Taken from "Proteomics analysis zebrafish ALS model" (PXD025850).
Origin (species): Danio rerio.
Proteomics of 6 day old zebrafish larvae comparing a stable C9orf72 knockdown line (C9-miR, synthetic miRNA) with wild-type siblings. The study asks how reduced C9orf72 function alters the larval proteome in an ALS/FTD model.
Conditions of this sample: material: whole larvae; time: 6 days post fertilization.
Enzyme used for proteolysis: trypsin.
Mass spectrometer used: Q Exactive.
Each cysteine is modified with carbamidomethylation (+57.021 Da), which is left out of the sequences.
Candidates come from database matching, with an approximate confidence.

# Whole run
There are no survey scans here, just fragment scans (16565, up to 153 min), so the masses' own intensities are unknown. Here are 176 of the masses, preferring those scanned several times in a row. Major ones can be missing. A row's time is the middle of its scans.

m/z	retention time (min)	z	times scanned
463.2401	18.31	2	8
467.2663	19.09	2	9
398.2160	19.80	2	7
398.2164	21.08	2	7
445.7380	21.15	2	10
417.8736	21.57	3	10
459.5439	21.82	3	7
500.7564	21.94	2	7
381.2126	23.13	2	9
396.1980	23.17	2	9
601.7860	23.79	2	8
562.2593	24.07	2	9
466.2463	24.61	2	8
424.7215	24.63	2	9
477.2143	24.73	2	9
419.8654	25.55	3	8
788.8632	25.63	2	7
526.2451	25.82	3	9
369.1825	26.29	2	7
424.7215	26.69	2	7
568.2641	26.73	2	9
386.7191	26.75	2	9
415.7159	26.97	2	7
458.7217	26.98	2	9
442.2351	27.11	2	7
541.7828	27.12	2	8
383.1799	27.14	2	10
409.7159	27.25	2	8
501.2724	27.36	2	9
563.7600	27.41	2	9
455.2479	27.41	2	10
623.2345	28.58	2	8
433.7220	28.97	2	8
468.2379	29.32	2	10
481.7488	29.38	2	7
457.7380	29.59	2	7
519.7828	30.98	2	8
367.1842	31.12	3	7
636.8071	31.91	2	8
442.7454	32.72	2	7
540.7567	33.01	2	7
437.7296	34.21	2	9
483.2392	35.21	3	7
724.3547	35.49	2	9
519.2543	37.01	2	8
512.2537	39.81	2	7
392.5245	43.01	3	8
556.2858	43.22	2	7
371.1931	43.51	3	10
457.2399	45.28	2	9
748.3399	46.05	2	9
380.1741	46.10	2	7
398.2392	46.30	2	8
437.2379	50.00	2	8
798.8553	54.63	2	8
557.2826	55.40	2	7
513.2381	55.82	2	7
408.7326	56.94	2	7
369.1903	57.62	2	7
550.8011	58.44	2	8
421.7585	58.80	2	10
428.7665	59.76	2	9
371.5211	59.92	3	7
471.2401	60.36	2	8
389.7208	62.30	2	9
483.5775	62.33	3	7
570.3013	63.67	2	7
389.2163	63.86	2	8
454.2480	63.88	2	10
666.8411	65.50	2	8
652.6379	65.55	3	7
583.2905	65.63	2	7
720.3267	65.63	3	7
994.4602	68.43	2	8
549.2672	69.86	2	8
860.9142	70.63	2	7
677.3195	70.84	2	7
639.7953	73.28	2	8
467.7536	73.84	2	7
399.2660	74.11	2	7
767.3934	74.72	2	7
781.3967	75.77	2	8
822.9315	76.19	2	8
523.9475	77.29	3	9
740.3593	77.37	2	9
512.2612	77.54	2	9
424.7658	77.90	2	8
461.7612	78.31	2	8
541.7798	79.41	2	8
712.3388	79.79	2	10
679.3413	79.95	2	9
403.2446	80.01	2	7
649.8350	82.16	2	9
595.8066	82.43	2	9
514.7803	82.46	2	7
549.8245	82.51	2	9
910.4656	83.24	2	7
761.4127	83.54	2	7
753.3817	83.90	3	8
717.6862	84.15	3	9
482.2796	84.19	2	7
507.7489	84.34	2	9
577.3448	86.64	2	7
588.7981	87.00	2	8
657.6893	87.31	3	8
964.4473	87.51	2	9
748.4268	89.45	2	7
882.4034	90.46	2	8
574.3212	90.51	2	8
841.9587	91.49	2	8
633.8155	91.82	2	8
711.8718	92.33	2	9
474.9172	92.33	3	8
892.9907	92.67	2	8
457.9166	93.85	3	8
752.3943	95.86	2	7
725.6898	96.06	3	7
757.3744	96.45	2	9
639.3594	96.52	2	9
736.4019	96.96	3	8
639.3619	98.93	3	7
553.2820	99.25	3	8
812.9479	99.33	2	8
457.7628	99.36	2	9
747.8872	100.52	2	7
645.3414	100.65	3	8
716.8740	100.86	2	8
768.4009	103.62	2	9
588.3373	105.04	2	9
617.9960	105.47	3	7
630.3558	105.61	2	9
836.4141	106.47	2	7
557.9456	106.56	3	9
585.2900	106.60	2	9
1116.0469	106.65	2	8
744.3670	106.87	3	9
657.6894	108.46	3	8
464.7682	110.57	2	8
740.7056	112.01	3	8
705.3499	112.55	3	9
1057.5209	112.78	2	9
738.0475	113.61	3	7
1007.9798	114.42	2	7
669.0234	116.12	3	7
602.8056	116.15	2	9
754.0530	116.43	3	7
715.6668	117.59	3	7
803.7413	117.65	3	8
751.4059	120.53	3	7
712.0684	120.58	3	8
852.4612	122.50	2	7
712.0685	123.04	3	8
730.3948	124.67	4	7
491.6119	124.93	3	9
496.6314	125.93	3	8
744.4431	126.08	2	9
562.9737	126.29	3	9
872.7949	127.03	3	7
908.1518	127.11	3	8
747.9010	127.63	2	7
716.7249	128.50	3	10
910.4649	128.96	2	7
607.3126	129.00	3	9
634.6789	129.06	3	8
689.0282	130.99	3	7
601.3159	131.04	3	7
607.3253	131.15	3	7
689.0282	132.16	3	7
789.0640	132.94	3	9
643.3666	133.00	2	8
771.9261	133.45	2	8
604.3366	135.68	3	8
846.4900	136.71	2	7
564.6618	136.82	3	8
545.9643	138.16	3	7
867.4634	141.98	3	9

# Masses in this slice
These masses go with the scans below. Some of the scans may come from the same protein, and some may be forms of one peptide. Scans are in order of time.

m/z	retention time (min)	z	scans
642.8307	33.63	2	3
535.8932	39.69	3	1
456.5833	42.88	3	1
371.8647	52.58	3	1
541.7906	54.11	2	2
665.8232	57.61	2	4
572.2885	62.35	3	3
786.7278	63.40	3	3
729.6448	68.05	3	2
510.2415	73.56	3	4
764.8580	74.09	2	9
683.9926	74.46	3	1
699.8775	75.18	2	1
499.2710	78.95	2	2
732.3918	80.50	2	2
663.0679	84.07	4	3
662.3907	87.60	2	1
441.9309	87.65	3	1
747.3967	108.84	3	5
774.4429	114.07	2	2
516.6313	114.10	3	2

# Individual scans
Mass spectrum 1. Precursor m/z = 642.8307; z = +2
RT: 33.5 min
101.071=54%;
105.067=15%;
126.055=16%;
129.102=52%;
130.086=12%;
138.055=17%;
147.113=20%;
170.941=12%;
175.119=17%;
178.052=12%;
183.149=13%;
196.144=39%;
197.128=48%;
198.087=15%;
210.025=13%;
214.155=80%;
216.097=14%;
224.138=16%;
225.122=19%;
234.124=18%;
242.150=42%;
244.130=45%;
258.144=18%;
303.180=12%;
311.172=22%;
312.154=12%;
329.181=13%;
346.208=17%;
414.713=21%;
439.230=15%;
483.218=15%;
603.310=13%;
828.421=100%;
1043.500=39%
Peak labels: 147.11 = y1 +K, 346.21 = y3 +AQ, 603.31 = y5 +QE, 828.42 = y7 +PQ, 414.71 = y7^2, 242.15 = b2 +QL, 329.18 = b3 +S, 129.10 = y1-H2O, 130.09 = y1-NH3, 258.14 = y2-NH3, 224.14 = b2-H2O, 225.12 = b2-NH3, 311.17 = b3-H2O, 312.15 = b3-NH3, 439.23 = b4-H2O, 101.07 = a1, 214.16 = a2, 198.09 = internal-SQ-H2O, 216.10 = internal-SQ, 483.22 = internal-PQQE
Sequences that fit:
1) QLSQPQQEAQK: 99%

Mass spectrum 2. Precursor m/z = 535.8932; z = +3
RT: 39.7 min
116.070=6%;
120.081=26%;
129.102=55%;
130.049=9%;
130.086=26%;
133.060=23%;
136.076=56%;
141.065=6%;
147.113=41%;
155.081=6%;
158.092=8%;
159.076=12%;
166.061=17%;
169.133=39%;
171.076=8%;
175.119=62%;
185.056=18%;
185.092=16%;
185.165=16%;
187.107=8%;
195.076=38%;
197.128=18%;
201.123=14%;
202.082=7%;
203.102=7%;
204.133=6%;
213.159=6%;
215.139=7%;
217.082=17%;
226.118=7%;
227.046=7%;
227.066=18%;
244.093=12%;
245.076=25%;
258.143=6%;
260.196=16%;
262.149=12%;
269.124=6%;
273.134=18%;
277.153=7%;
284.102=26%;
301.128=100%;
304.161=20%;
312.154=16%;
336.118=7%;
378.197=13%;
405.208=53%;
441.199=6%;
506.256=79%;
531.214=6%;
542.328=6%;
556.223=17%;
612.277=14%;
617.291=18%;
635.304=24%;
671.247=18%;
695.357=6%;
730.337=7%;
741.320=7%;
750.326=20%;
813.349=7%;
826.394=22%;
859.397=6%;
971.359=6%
Peak labels: 175.12 = y1 +R, 304.16 = y2 +E, 405.21 = y3 +T, 506.26 = y4 +T, 635.30 = y5 +E, 750.33 = y6 +D, 301.13 = b2 +YH, 612.28 = b5 +PVD, 741.32 = b6 +E, 158.09 = y1-NH3, 617.29 = y5-H2O, 273.13 = a2, 312.15 = internal-PVD, 441.20 = internal-PVDE, 556.22 = internal-PVDED, 671.25 = internal-PVDEDD, 136.08 = imm Y
Sequences that fit:
1) YHPVDEDDETTER: 99%

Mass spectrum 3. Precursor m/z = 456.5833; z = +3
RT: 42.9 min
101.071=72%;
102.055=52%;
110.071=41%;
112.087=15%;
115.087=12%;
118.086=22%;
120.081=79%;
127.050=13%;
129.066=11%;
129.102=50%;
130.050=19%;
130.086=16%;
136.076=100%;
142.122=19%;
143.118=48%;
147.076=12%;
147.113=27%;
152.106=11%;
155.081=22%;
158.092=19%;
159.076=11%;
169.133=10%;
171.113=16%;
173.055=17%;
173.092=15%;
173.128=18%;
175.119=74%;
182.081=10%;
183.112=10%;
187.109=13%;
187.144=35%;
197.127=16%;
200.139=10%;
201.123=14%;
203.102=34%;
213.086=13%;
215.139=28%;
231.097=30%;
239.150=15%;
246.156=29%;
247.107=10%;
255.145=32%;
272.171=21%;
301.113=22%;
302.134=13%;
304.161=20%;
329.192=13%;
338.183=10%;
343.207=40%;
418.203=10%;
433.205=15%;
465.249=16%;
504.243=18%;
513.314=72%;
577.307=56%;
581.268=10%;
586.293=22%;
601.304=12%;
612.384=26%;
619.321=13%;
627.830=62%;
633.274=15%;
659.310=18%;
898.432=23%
Peak labels: 175.12 = y1 +R, 272.17 = y2 +P, 343.21 = y3 +A, 586.29 = y6 +GGE, 898.43 = y9 +PSQ, 577.31 = y11^2 +VR, 627.83 = y12^2 +T, 215.14 = b2 +LT, 158.09 = y1-NH3, 255.15 = y2-NH3, 619.32 = y12-NH3^2, 197.13 = b2-H2O, 187.14 = a2, 101.07 = imm Q, 102.06 = imm E, 112.09 = imm R-NH3
Sequences that fit:
1) LTVRPSQGGEAPR: 99%

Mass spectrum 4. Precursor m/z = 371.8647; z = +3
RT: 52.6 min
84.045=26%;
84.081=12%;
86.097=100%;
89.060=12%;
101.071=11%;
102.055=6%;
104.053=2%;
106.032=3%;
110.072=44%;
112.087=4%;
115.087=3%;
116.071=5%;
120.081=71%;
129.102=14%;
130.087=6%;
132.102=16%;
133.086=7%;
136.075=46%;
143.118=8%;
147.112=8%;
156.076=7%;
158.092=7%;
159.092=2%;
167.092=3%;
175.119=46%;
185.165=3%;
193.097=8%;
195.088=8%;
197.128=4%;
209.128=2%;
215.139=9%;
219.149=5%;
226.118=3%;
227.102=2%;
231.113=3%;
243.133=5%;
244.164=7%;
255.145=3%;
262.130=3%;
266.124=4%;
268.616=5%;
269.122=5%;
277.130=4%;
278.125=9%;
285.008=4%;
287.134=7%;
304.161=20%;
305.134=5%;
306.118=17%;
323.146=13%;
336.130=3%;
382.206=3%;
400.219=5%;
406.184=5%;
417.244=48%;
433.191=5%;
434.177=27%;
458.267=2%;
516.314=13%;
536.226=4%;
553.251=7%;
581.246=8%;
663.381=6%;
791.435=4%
Peak labels: 175.12 = y1 +R, 304.16 = y2 +E, 417.24 = y3 +L, 209.13 = y3^2, 516.31 = y4 +V, 663.38 = y5 +F, 791.44 = y6 +Q, 323.15 = b3 +QGH, 287.13 = y2-NH3, 400.22 = y3-NH3, 305.13 = b3-H2O, 306.12 = b3-NH3, 433.19 = b4-H2O, 434.18 = b4-NH3, 581.25 = b5-NH3, 101.07 = a1, 158.09 = a2, 167.09 = internal-GH-CO, 195.09 = internal-GH, 215.14 = internal-LE-CO, 243.13 = internal-LE, 266.12 = internal-HQ, 84.05 = imm E-H2O, 86.10 = imm L/I, 102.06 = imm E, 110.07 = imm H, 112.09 = imm R-NH3, 120.08 = imm F
Sequences that fit:
1) QGHQFVLER: 99%

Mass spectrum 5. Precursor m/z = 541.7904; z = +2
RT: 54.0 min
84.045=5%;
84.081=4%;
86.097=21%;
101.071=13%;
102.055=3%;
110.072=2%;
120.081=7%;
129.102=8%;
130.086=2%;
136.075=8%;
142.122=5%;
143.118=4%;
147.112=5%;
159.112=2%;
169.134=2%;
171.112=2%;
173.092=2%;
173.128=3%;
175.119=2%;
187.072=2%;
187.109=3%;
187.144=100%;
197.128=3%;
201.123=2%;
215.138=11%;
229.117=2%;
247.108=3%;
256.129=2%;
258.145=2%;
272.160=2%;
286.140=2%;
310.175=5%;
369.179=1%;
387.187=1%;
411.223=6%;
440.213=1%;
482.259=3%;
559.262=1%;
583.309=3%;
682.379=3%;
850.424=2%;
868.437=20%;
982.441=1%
Peak labels: 147.11 = y1 +K, 310.18 = y2 +Y, 411.22 = y3 +T, 482.26 = y4 +A, 583.31 = y5 +T, 682.38 = y6 +V, 868.44 = y8 +GE, 215.14 = b2 +TI, 272.16 = b3 +G, 129.10 = y1-H2O, 130.09 = y1-NH3, 850.42 = y8-H2O, 197.13 = b2-H2O, 187.14 = a2, 143.12 = internal-IG-CO, 171.11 = internal-IG, 173.09 = internal-TA, 173.13 = internal-VT-CO, 187.07 = internal-GE, 201.12 = internal-VT, 229.12 = internal-EV, 286.14 = internal-GEV, 387.19 = internal-GEVT, 84.05 = imm E-H2O, 84.08 = imm K-NH3, 86.10 = imm L/I, 102.06 = imm E, 136.08 = imm Y
Sequences that fit:
1) TIGEVTATYK: 99%

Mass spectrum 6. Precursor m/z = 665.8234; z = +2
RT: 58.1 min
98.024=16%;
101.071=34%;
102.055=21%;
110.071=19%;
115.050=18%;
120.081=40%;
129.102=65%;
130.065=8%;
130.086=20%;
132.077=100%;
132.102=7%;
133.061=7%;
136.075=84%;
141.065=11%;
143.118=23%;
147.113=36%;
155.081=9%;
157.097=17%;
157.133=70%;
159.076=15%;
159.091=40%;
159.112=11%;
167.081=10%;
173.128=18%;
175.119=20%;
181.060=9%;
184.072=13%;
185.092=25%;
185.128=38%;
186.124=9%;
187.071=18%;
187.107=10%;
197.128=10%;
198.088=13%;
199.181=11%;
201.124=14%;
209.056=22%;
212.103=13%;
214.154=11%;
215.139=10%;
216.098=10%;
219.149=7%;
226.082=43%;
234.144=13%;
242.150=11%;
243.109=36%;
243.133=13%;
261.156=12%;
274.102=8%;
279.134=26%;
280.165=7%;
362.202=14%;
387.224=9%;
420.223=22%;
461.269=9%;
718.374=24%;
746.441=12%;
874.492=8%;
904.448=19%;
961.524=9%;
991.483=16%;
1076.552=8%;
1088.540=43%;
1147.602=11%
Peak labels: 147.11 = y1 +K, 718.37 = y7, 904.45 = y8 +W, 991.48 = y9 +S, 1088.54 = y10 +P, 243.11 = b2 +NQ, 129.10 = y1-H2O, 130.09 = y1-NH3, 226.08 = b2-NH3, 198.09 = internal-GTG-H2O, 216.10 = internal-GTG, 101.07 = imm Q, 102.06 = imm E, 159.09 = imm W
Sequences that fit:
1) NQPSWGTGENIK: 90%
Likely interfering peptide: AIADSGASVVVTGGK (2+, m/z 666.36): 185.13 = b2, 261.16 = y3, 362.20 = y4, 461.27 = y5, 746.44 = y8, 1076.55 = y12, 1147.60 = y13

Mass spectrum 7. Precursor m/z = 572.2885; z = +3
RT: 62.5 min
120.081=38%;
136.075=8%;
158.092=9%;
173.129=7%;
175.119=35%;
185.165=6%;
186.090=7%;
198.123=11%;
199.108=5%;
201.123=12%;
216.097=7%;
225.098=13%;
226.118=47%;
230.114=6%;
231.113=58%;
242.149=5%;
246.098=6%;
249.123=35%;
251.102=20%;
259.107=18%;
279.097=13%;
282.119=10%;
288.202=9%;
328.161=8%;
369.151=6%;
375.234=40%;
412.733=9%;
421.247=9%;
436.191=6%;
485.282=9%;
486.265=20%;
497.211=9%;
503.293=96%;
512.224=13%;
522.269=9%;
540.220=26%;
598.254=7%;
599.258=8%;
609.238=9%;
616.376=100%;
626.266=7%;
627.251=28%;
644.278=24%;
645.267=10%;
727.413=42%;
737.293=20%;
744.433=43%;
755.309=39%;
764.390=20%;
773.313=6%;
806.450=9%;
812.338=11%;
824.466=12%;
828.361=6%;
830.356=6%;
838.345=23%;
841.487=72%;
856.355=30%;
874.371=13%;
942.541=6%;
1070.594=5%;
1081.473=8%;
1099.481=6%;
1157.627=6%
Peak labels: 175.12 = y1 +R, 288.20 = y2 +I, 375.23 = y3 +S, 503.29 = y4 +Q, 616.38 = y5 +I, 744.43 = y6 +Q, 841.49 = y7 +P, 421.25 = y7^2, 942.54 = y8 +T, 1070.59 = y9 +Q, 1157.63 = y10 +S, 645.27 = b6, 773.31 = b7 +Q, 874.37 = b8 +T, 1099.48 = b10 +PQ, 158.09 = y1-NH3, 485.28 = y4-H2O, 486.27 = y4-NH3, 727.41 = y6-NH3, 824.47 = y7-NH3, 412.73 = y7-NH3^2, 259.11 = b2-H2O, 540.22 = b5-H2O, 627.25 = b6-H2O, 755.31 = b7-H2O, 856.36 = b8-H2O, 1081.47 = b10-H2O, 249.12 = a2, 173.13 = internal-SI-CO, 198.12 = internal-PQ-CO, 199.11 = internal-TP, 201.12 = internal-SI, 216.10 = internal-SQ, 225.10 = internal-SH, 226.12 = internal-PQ, 230.11 = internal-QT, 242.15 = internal-QI, 282.12 = internal-GSH, 369.15 = internal-GSHS, 120.08 = imm F
Sequences that fit:
1) EFGSHSQTPQIQSIR: 99%

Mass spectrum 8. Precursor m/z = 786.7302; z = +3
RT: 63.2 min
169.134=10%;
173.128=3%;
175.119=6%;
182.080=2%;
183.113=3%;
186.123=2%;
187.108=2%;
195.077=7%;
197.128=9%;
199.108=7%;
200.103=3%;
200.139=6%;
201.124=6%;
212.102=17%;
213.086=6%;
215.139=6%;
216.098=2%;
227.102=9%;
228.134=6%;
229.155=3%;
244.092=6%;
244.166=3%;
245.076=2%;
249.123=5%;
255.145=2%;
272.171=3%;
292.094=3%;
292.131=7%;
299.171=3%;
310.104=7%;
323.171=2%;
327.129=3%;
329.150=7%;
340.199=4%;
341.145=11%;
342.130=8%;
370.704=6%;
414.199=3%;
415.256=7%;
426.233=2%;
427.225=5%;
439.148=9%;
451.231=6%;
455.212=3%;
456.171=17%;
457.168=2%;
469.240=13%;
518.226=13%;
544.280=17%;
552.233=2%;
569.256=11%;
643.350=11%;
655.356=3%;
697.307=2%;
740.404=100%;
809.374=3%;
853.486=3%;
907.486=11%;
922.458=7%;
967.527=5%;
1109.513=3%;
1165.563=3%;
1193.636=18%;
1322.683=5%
Peak labels: 175.12 = y1 +R, 272.17 = y2 +P, 544.28 = y5 +GTN, 643.35 = y6 +V, 740.40 = y7 +P, 370.70 = y7^2, 853.49 = y8 +I, 967.53 = y9 +N, 1193.64 = y11 +PE, 212.10 = b2 +NP, 327.13 = b3 +D, 456.17 = b4 +E, 569.26 = b5 +I, 697.31 = b6 +Q, 255.15 = y2-NH3, 195.08 = b2-NH3, 310.10 = b3-NH3, 439.15 = b4-NH3, 552.23 = b5-NH3, 169.13 = internal-PV-CO, 197.13 = internal-PV, 199.11 = internal-EP-CO, 200.14 = internal-NI-CO, 213.09 = internal-PD, 216.10 = internal-TN, 227.10 = internal-EP, 228.13 = internal-NI, 244.09 = internal-EN, 245.08 = internal-DE, 340.20 = internal-PNK, 341.15 = internal-PEN, 342.13 = internal-PDE, 455.21 = internal-PDEI, 469.24 = internal-PNKE
Sequences that fit:
1) NPDEIQPNKEPENIPVGTNPR: 99%

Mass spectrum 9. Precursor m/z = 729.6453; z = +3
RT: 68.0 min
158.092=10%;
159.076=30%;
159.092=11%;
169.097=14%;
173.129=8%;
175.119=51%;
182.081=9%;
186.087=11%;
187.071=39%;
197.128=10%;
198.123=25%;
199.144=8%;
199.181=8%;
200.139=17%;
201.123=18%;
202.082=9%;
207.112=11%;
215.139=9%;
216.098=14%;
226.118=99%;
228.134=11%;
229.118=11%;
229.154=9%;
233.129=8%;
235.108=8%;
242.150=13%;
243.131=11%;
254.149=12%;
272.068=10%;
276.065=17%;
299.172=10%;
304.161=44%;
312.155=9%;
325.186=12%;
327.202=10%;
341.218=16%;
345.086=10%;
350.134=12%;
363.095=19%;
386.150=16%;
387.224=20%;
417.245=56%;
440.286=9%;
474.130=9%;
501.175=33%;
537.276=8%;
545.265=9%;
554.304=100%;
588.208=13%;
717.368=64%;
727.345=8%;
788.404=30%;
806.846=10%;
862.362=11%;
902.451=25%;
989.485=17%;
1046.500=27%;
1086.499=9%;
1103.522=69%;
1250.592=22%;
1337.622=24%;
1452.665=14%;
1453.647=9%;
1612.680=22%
Peak labels: 175.12 = y1 +R, 304.16 = y2 +E, 417.25 = y3 +I, 554.30 = y4 +H, 717.37 = y5 +Y, 788.40 = y6 +A, 902.45 = y7 +N, 989.49 = y8 +S, 1046.50 = y9 +G, 1103.52 = y10 +G, 1250.59 = y11 +F, 1337.62 = y12 +S, 1612.68 = y14 +CD, 806.85 = y14^2, 187.07 = b2 +GE, 350.13 = b3 +Y, 158.09 = y1-NH3, 537.28 = y4-NH3, 1086.50 = y10-NH3, 862.36 = y15-NH3^2, 159.08 = a2, 186.09 = internal-NA, 198.12 = internal-PQ-CO, 202.08 = internal-SN, 207.11 = internal-SF-CO, 226.12 = internal-PQ, 235.11 = internal-SF, 276.07 = internal-CD, 345.09 = internal-CDS-H2O, 363.10 = internal-CDS, 386.15 = internal-PQC, 501.18 = internal-PQCD, 588.21 = internal-PQCDS
Sequences that fit:
1) GEYPQCDSFGGSNAYHIER: 99%

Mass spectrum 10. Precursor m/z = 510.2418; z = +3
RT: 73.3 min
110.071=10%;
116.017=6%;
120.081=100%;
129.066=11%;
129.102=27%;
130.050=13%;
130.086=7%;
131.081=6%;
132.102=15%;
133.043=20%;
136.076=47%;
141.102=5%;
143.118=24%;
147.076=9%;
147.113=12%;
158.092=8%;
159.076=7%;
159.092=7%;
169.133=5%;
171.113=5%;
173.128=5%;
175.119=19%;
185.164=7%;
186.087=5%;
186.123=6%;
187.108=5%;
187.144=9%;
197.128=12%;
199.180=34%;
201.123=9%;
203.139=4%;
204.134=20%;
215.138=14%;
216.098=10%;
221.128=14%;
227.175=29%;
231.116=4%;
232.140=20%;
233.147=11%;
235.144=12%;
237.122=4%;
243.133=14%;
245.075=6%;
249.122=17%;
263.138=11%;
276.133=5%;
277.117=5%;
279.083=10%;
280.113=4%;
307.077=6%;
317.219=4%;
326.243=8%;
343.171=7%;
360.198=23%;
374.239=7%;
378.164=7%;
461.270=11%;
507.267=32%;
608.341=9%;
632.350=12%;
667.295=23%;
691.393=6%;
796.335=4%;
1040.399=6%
Peak labels: 175.12 = y1 +R, 232.14 = y2 +G, 360.20 = y3 +Q, 507.27 = y4 +F, 667.30 = y5 +C, 796.34 = y6 +E, 1040.40 = y8 +DE, 227.18 = b2 +II, 326.24 = b3 +V, 158.09 = y1-NH3, 343.17 = y3-NH3, 199.18 = a2, 186.09 = internal-QG, 235.14 = internal-VY-CO, 245.08 = internal-DE, 263.14 = internal-VY, 276.13 = internal-FQ, 378.16 = internal-VYD, 120.08 = imm F, 133.04 = imm C(cam), 136.08 = imm Y
Sequences that fit:
1) IIVYDEECFQGR: 99%

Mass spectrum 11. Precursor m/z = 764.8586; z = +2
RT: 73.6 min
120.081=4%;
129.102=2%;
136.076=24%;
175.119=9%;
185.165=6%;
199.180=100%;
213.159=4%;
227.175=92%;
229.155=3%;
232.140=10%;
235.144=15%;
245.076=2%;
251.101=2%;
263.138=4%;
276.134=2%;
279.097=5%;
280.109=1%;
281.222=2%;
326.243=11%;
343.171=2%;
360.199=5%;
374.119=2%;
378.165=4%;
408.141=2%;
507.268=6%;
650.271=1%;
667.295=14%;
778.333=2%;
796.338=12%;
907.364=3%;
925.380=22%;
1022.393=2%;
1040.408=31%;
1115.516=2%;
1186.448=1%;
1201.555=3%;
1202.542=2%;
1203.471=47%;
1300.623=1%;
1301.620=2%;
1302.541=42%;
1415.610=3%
Same neutral mass as scan 10, in a different charge state and at about the same time. Shared peaks include that scan's b3, y1, y2, y3, y4, y5, y6 and y8.
Peak labels: 175.12 = y1 +R, 232.14 = y2 +G, 360.20 = y3 +Q, 507.27 = y4 +F, 667.30 = y5 +C, 796.34 = y6 +E, 925.38 = y7 +E, 1040.41 = y8 +D, 1203.47 = y9 +Y, 1302.54 = y10 +V, 227.18 = b2 +II, 326.24 = b3 +V, 343.17 = y3-NH3, 650.27 = y5-NH3, 778.33 = y6-H2O, 907.36 = y7-H2O, 1022.39 = y8-H2O, 1186.45 = y9-NH3, 199.18 = a2, 185.17 = internal-IV-CO, 213.16 = internal-IV, 235.14 = internal-VY-CO, 245.08 = internal-DE, 251.10 = internal-YD-CO, 263.14 = internal-VY, 276.13 = internal-FQ, 279.10 = internal-YD, 374.12 = internal-DEE, 378.17 = internal-VYD, 408.14 = internal-YDE, 120.08 = imm F, 136.08 = imm Y
Sequences that fit:
1) IIVYDEECFQGR: 99%

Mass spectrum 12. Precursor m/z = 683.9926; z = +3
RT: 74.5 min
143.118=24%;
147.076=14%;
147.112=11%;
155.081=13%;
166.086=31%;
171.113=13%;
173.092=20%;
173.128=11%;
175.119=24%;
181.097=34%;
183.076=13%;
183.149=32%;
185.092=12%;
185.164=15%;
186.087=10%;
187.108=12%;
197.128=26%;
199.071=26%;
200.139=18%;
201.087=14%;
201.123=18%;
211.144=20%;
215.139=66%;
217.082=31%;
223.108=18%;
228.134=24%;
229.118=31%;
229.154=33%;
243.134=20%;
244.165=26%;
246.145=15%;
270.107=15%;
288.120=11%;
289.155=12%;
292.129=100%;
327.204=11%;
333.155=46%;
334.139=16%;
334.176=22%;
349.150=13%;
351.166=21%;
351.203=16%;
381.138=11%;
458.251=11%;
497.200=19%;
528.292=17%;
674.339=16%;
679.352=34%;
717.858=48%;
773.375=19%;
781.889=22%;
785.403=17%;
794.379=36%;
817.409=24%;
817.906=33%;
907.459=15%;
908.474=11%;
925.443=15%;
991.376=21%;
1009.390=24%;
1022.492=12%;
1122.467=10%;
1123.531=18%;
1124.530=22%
Peak labels: 175.12 = y1 +R, 458.25 = y3 +PW, 528.29 = y9^2, 674.34 = y11^2 +YE, 717.86 = y12^2 +S, 781.89 = y13^2 +Q, 817.41 = y14^2 +A, 925.44 = y16^2 +SE, 201.09 = b2 +EA, 288.12 = b3 +S, 773.38 = y13-NH3^2, 183.08 = b2-H2O, 270.11 = b3-H2O, 173.09 = a2, 817.91 = y14^2 M+1
Sequences that fit:
1) EASEAQSYEGEAALRPWR: 99%

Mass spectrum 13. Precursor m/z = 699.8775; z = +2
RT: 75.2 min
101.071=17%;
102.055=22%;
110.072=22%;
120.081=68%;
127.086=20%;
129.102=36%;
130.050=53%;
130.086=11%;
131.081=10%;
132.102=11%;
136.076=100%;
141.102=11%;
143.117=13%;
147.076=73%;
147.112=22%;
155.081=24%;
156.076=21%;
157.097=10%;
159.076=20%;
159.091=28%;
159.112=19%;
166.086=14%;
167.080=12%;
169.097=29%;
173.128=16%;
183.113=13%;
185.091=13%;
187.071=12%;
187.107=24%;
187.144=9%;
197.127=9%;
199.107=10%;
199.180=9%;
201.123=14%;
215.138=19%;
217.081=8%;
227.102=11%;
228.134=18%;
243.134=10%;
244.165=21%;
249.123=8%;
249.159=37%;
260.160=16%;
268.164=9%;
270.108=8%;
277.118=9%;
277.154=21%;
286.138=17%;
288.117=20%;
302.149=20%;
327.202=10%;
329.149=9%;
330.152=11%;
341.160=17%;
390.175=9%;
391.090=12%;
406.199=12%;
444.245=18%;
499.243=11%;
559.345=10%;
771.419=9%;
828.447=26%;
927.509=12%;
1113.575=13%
Peak labels: 147.11 = y1 +K, 559.35 = y5, 771.42 = y7 +PD, 828.45 = y8 +G, 927.51 = y9 +V, 1113.58 = y11 +GE, 187.11 = b2 +VS, 129.10 = y1-H2O, 130.09 = y1-NH3, 169.10 = b2-H2O, 268.16 = b3-H2O, 159.11 = a2, 102.06 = imm E
Sequences that fit:
1) VSVGEVGPDGLIEK: 90%

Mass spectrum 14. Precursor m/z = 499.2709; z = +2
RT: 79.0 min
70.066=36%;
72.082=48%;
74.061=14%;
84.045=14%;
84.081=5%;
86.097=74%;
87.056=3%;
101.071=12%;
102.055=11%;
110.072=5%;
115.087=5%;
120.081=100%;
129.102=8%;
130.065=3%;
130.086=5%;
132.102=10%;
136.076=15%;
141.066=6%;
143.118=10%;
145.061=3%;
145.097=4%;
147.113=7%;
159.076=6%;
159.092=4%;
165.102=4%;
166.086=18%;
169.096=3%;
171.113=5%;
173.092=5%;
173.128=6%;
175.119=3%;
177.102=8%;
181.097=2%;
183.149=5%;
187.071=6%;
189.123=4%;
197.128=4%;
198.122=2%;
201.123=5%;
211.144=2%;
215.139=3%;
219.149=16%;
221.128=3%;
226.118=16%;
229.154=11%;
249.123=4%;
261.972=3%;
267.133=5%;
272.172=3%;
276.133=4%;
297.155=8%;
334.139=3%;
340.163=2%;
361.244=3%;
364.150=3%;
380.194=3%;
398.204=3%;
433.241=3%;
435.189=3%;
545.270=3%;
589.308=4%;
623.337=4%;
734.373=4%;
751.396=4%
Peak labels: 147.11 = y1 +K, 361.24 = y3 +TI, 623.34 = y5 +FD, 751.40 = y6 +Q, 129.10 = y1-H2O, 130.09 = y1-NH3, 734.37 = y6-NH3, 219.15 = a2, 197.13 = internal-TI-H2O, 215.14 = internal-TI, 276.13 = internal-FQ, 364.15 = internal-FDT, 72.08 = imm V, 74.06 = imm T, 84.05 = imm Q-NH3, 84.08 = imm K-NH3, 86.10 = imm L/I, 101.07 = imm Q, 120.08 = imm F
Sequences that fit:
1) VFQFDTIK: 98%

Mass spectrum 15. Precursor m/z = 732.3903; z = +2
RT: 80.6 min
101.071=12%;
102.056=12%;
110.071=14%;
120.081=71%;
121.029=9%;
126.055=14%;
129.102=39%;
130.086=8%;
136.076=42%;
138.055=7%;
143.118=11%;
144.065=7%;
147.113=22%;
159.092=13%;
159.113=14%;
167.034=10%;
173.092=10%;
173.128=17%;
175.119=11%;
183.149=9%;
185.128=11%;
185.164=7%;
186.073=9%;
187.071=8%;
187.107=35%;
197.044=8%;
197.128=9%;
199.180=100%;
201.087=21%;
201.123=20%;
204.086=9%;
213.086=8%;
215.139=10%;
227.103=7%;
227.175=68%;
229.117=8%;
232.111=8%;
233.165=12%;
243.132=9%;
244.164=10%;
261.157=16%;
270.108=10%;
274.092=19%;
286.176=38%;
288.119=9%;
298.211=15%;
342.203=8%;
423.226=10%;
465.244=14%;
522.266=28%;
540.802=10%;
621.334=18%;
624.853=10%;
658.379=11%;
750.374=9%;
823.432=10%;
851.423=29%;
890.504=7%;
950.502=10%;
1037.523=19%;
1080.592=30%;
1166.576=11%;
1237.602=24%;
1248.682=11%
Peak labels: 147.11 = y1 +K, 261.16 = y2 +N, 465.24 = y4 +GF, 522.27 = y5 +G, 621.33 = y6 +V, 750.37 = y7 +E, 851.42 = y8 +T, 1037.52 = y10 +SV, 1166.58 = y11 +E, 1237.60 = y12 +A, 227.18 = b2 +LL, 298.21 = b3 +A, 129.10 = y1-H2O, 130.09 = y1-NH3, 199.18 = a2, 159.11 = internal-SV-CO, 173.09 = internal-AE-CO, 173.13 = internal-VT-CO, 185.13 = internal-LA, 187.11 = internal-SV, 201.09 = internal-AE, 201.12 = internal-VT, 229.12 = internal-EV, 270.11 = internal-AES-H2O, 288.12 = internal-AES, 102.06 = imm E, 120.08 = imm F
Sequences that fit:
1) LLAESVTEVGGFNK: 99%

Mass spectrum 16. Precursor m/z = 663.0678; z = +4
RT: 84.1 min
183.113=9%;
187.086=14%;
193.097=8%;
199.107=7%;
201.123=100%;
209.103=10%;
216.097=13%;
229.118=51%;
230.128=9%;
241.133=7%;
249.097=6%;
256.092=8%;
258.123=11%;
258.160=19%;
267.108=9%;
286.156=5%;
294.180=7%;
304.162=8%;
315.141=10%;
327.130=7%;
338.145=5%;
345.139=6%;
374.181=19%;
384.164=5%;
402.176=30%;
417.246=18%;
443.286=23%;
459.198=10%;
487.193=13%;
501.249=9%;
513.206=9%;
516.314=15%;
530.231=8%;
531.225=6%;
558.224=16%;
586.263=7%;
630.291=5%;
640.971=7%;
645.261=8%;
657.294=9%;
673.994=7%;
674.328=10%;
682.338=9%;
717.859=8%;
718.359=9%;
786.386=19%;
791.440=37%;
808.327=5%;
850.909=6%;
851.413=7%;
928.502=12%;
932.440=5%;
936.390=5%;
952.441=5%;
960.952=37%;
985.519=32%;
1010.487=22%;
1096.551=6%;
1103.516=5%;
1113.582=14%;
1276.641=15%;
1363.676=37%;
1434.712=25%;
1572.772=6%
Relative to scan 4, this peptide measures about 1535.67 Da heavier. Shared peaks include scan 4's y2, y3, y4 and y6.
Peak labels: 304.16 = y2 +ER, 417.25 = y3 +L, 516.31 = y4 +V, 791.44 = y6 +QF, 928.50 = y7 +H, 985.52 = y8 +G, 1113.58 = y9 +Q, 1276.64 = y10 +Y, 1363.68 = y11 +S, 682.34 = y11^2, 1434.71 = y12 +A, 717.86 = y12^2, 850.91 = y14^2 +EH, 932.44 = y15^2 +Y, 960.95 = y16^2 +G, 640.97 = y16^3, 1010.49 = y17^2 +V, 673.99 = y17^3, 229.12 = b2 +VE, 630.29 = b6, 1096.55 = y9-NH3, 952.44 = y16-NH3^2, 201.12 = a2, 209.10 = internal-HA, 216.10 = internal-SGA, 230.13 = internal-AW-CO, 249.10 = internal-EH-H2O, 258.12 = internal-AW, 258.16 = internal-WV-CO, 267.11 = internal-EH, 286.16 = internal-WV, 338.15 = internal-EHA, 345.14 = internal-ESGA, 402.18 = internal-SGAW, 459.20 = internal-HASY, 487.19 = internal-GYEH, 674.33 = y17^3 M+1, 718.36 = y12^2 M+1, 851.41 = y14^2 M+1
Sequences that fit:
1) VESGAWVGYEHASYQGHQFVLER: 99%

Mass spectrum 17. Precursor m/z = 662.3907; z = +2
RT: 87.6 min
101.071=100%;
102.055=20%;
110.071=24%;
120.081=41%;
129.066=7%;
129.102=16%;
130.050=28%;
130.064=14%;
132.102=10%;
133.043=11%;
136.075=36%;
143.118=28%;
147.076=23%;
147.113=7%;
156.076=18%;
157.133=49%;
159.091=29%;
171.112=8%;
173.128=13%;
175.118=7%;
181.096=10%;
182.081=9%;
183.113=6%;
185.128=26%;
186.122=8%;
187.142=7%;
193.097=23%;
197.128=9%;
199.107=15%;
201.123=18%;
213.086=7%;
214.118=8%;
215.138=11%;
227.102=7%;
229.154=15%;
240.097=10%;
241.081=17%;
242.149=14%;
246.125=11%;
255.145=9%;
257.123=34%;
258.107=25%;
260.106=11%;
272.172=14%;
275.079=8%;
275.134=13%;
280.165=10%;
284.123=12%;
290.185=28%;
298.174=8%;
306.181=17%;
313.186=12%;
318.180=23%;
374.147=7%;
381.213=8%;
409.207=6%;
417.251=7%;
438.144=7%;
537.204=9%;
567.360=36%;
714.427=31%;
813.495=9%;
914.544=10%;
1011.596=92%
Peak labels: 175.12 = y1 +R, 272.17 = y2 +P, 567.36 = y5 +PVV, 714.43 = y6 +F, 813.50 = y7 +V, 914.54 = y8 +T, 1011.60 = y9 +P, 185.13 = b2 +AL, 313.19 = b3 +Q, 255.15 = y2-NH3, 157.13 = a2, 280.17 = internal-PTV-H2O, 298.17 = internal-PTV, 101.07 = imm Q, 120.08 = imm F
Sequences that fit:
1) ALQPTVFPVVPR: 99%

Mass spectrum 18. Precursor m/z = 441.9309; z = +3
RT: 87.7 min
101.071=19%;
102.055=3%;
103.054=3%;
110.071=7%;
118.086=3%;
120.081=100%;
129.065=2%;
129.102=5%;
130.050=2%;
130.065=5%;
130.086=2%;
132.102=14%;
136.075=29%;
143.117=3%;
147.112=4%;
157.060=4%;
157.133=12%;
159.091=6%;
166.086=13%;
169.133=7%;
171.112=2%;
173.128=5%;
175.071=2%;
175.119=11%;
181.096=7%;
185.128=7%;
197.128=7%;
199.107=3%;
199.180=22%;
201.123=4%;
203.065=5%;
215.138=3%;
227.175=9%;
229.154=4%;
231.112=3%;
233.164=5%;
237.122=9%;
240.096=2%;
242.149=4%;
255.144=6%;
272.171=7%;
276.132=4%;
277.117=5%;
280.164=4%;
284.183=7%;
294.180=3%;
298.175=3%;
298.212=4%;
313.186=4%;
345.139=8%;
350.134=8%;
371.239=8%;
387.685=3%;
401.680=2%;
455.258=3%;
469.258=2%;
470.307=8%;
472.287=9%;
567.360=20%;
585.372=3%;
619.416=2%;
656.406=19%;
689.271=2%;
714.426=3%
Same neutral mass as scan 17, at another charge and at about the same time. Recurring here: scan 17's b2, b3, y1, y2, y5 and y6.
Peak labels: 175.12 = y1 +R, 272.17 = y2 +P, 371.24 = y3 +V, 470.31 = y4 +V, 567.36 = y5 +P, 284.18 = y5^2, 714.43 = y6 +F, 185.13 = b2 +AL, 313.19 = b3 +Q, 255.14 = y2-NH3, 157.13 = a2, 280.16 = internal-PTV-H2O, 298.18 = internal-PTV, 101.07 = imm Q, 120.08 = imm F
Sequences that fit:
1) ALQPTVFPVVPR: 99%

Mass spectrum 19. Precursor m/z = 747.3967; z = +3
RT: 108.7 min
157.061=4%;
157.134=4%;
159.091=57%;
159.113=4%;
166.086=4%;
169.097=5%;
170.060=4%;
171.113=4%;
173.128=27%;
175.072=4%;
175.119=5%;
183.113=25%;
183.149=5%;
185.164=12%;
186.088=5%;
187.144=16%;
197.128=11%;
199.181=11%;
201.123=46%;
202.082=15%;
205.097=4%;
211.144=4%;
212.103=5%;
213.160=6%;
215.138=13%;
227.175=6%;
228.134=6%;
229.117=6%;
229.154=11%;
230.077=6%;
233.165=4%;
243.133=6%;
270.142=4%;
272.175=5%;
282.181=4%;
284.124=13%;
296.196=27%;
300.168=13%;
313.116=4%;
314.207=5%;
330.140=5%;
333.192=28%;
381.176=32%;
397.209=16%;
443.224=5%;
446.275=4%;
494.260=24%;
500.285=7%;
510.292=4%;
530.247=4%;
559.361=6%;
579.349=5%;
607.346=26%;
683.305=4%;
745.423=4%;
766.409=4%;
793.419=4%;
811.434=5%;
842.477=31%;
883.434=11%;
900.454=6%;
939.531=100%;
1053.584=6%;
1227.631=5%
Peak labels: 333.19 = y2 +WK, 446.28 = y3 +I, 559.36 = y4 +L, 745.42 = y6 +AD, 842.48 = y7 +P, 939.53 = y8 +P, 1053.58 = y9 +N, 1227.63 = y11 +SS, 201.12 = b2 +VT, 314.21 = b3 +I, 500.29 = b4 +W, 900.45 = b9, 183.11 = b2-H2O, 296.20 = b3-H2O, 883.43 = b9-NH3, 173.13 = a2, 157.06 = internal-SS-H2O, 169.10 = internal-PA, 171.11 = internal-GI, 175.07 = internal-SS, 186.09 = internal-NA, 187.14 = internal-TI-CO, 197.13 = internal-TI-H2O, 199.18 = internal-LI-CO, 202.08 = internal-SN, 212.10 = internal-NP, 215.14 = internal-TI, 227.18 = internal-LI, 229.12 = internal-DL, 272.18 = internal-IW-CO, 284.12 = internal-PAD, 300.17 = internal-IW, 330.14 = internal-SNAG, 381.18 = internal-PPAD, 397.21 = internal-PADL, 494.26 = internal-PPADL, 510.29 = internal-PADLI, 607.35 = internal-PPADLI, 159.09 = imm W
Sequences that fit:
1) VTIWASNAGISSNPPADLIWK: 99%

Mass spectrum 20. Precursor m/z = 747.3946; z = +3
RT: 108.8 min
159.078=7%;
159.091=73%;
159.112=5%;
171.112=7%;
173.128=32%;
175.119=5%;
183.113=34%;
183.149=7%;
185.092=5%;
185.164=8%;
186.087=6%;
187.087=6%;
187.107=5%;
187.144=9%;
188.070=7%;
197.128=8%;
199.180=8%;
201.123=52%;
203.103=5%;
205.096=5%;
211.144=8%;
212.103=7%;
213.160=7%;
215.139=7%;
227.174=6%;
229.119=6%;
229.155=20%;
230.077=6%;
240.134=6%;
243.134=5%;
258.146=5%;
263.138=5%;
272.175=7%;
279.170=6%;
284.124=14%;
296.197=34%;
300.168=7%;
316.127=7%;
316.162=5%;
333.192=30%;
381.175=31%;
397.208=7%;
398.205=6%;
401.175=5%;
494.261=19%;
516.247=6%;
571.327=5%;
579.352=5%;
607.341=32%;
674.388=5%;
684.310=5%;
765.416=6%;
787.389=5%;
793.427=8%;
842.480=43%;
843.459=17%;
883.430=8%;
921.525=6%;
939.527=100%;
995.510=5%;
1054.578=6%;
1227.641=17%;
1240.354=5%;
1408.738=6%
The same precursor as scan 19 and at about the same time. Shared peaks include scan 19's b2, y2, y7, y8 and y11.
Peak labels: 333.19 = y2 +WK, 674.39 = y5 +DLI, 842.48 = y7 +PA, 939.53 = y8 +P, 1227.64 = y11 +SSN, 201.12 = b2 +VT, 571.33 = b5 +IWA, 316.16 = y2-NH3, 921.53 = y8-H2O, 183.11 = b2-H2O, 296.20 = b3-H2O, 883.43 = b9-NH3, 173.13 = a2, 159.08 = internal-AS, 171.11 = internal-GI, 186.09 = internal-NA, 187.14 = internal-TI-CO, 197.13 = internal-TI-H2O, 199.18 = internal-LI-CO, 212.10 = internal-NP, 215.14 = internal-TI, 227.17 = internal-LI, 229.12 = internal-DL, 240.13 = internal-GIS-H2O, 258.15 = internal-GIS, 272.18 = internal-IW-CO, 284.12 = internal-PAD, 300.17 = internal-IW, 381.18 = internal-PPAD, 397.21 = internal-PADL, 494.26 = internal-PPADL, 159.09 = imm W
Sequences that fit:
1) VTIWASNAGISSNPPADLIWK: 90%

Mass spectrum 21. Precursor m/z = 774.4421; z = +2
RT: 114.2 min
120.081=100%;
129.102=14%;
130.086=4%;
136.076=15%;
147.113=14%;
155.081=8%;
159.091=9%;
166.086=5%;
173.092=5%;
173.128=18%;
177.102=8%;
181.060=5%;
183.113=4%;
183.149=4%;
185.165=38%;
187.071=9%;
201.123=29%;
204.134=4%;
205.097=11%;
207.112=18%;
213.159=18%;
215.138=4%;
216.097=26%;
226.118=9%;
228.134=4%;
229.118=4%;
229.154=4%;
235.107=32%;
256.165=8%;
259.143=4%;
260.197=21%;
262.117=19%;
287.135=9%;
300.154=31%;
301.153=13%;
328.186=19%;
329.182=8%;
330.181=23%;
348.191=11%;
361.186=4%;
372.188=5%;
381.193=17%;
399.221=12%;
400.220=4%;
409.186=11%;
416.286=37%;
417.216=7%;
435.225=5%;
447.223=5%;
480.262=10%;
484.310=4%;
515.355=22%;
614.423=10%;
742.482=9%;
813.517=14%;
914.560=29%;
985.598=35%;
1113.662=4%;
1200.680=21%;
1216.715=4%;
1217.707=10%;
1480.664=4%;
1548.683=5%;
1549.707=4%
Peak labels: 147.11 = y1 +K, 260.20 = y2 +L, 416.29 = y4 +GV, 515.36 = y5 +V, 614.42 = y6 +V, 742.48 = y7 +Q, 813.52 = y8 +A, 914.56 = y9 +T, 985.60 = y10 +A, 1113.66 = y11 +Q, 235.11 = b2 +FS, 348.19 = b3 +I, 435.23 = b4 +S, 129.10 = y1-H2O, 130.09 = y1-NH3, 330.18 = b3-H2O, 417.22 = b4-H2O, 207.11 = a2, 155.08 = internal-AT-H2O, 173.09 = internal-AT, 173.13 = internal-SI-CO, 183.11 = internal-SI-H2O, 185.17 = internal-VL-CO, 201.12 = internal-SI, 213.16 = internal-VL, 216.10 = internal-SQ, 228.13 = internal-QV, 256.17 = internal-VVG, 287.14 = internal-SQA, 329.18 = internal-ISQ, 372.19 = internal-QATA, 400.22 = internal-ISQA, 120.08 = imm F
Sequences that fit:
1) FSISQATAQVVGVLK: 99%

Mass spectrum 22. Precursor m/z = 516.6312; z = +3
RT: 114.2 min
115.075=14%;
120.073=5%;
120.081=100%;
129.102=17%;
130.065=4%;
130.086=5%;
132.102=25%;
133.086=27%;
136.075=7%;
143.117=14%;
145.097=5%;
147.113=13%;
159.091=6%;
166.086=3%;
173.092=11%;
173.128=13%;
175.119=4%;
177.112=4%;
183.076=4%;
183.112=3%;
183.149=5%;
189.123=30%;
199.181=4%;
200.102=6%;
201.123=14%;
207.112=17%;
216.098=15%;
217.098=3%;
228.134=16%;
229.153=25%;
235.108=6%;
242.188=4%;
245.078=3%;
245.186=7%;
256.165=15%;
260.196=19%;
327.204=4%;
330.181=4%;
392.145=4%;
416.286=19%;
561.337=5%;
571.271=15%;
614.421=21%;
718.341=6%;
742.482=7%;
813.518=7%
Same neutral mass as scan 21, at another charge and at about the same time. The peaks in common include that scan's b2, y1, y2, y4, y6, y7 and y8.
Peak labels: 147.11 = y1 +K, 260.20 = y2 +L, 416.29 = y4 +GV, 614.42 = y6 +VV, 742.48 = y7 +Q, 813.52 = y8 +A, 235.11 = b2 +FS, 129.10 = y1-H2O, 130.09 = y1-NH3, 242.19 = y2-H2O, 217.10 = b2-H2O, 330.18 = b3-H2O, 718.34 = b7-NH3, 207.11 = a2, 145.10 = internal-AT-CO, 173.09 = internal-AT, 173.13 = internal-SI-CO, 183.11 = internal-SI-H2O, 200.10 = internal-QA, 201.12 = internal-SI, 216.10 = internal-SQ, 228.13 = internal-QV, 256.17 = internal-VVG, 327.20 = internal-QVV, 120.08 = imm F
Sequences that fit:
1) FSISQATAQVVGVLK: 99%

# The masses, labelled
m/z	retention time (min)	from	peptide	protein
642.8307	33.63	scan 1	QLSQPQQEAQK	ap2a1
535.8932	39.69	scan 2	YHPVDEDDETTER	fn1a
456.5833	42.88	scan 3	LTVRPSQGGEAPR	fn1a
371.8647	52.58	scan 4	QGHQFVLER	cryba4
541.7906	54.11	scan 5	TIGEVTATYK	lmnb1
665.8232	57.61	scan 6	NQPSWGTGENIK	lmnb1
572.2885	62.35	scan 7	EFGSHSQTPQIQSIR	cryba4
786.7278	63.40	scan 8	NPDEIQPNKEPENIPVGTNPR	serpinc1
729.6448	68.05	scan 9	GEYPQCDSFGGSNAYHIER	cryba4
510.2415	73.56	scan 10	IIVYDEECFQGR	cryba4
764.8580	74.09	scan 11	IIVYDEECFQGR	cryba4
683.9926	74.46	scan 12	EASEAQSYEGEAALRPWR	capza1a
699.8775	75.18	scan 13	VSVGEVGPDGLIEK	fn1a
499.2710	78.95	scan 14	VFQFDTIK	serpinc1
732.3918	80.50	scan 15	LLAESVTEVGGFNK	dync1h1
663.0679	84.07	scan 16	VESGAWVGYEHASYQGHQFVLER	cryba4
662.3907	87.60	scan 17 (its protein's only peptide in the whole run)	ALQPTVFPVVPR	acsl5 (rests on one peptide)
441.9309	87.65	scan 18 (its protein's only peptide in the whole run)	ALQPTVFPVVPR	acsl5 (rests on one peptide)
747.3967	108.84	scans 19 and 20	VTIWASNAGISSNPPADLIWK	lmnb1
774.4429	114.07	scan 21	FSISQATAQVVGVLK	capza1a
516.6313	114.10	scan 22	FSISQATAQVVGVLK	capza1a

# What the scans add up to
- Scans 2, 3 and 13: 3 peptides of Fibronectin (fn1a, B0S602). These scans cover residues 937-950, 1116-1128 and 1395-1407 of its 2480 residues.
- Scans 4, 7, 9, 10, 11 and 16: 5 peptides of Beta-crystallin A4 (cryba4, Q52JI7). These scans cover residues 14-25, 49-90 and 178-192 of its 196 residues.
- Scans 5, 6, 19 and 20: 3 peptides of Lamin-B1 isoform X1 (lmnb1, A0AC58GIK1). These scans cover residues 475-484 and 497-529 of its 588 residues.
- Scans 8 and 14: 2 peptides of Antithrombin-III (serpinc1, Q8AYE3). These scans cover residues 42-62 and 120-127 of its 450 residues.
- Scans 12, 21 and 22: 2 peptides of F-actin-capping protein subunit alpha (capza1a, Q7ZUR4). These scans cover residues 104-121 and 179-193 of its 286 residues.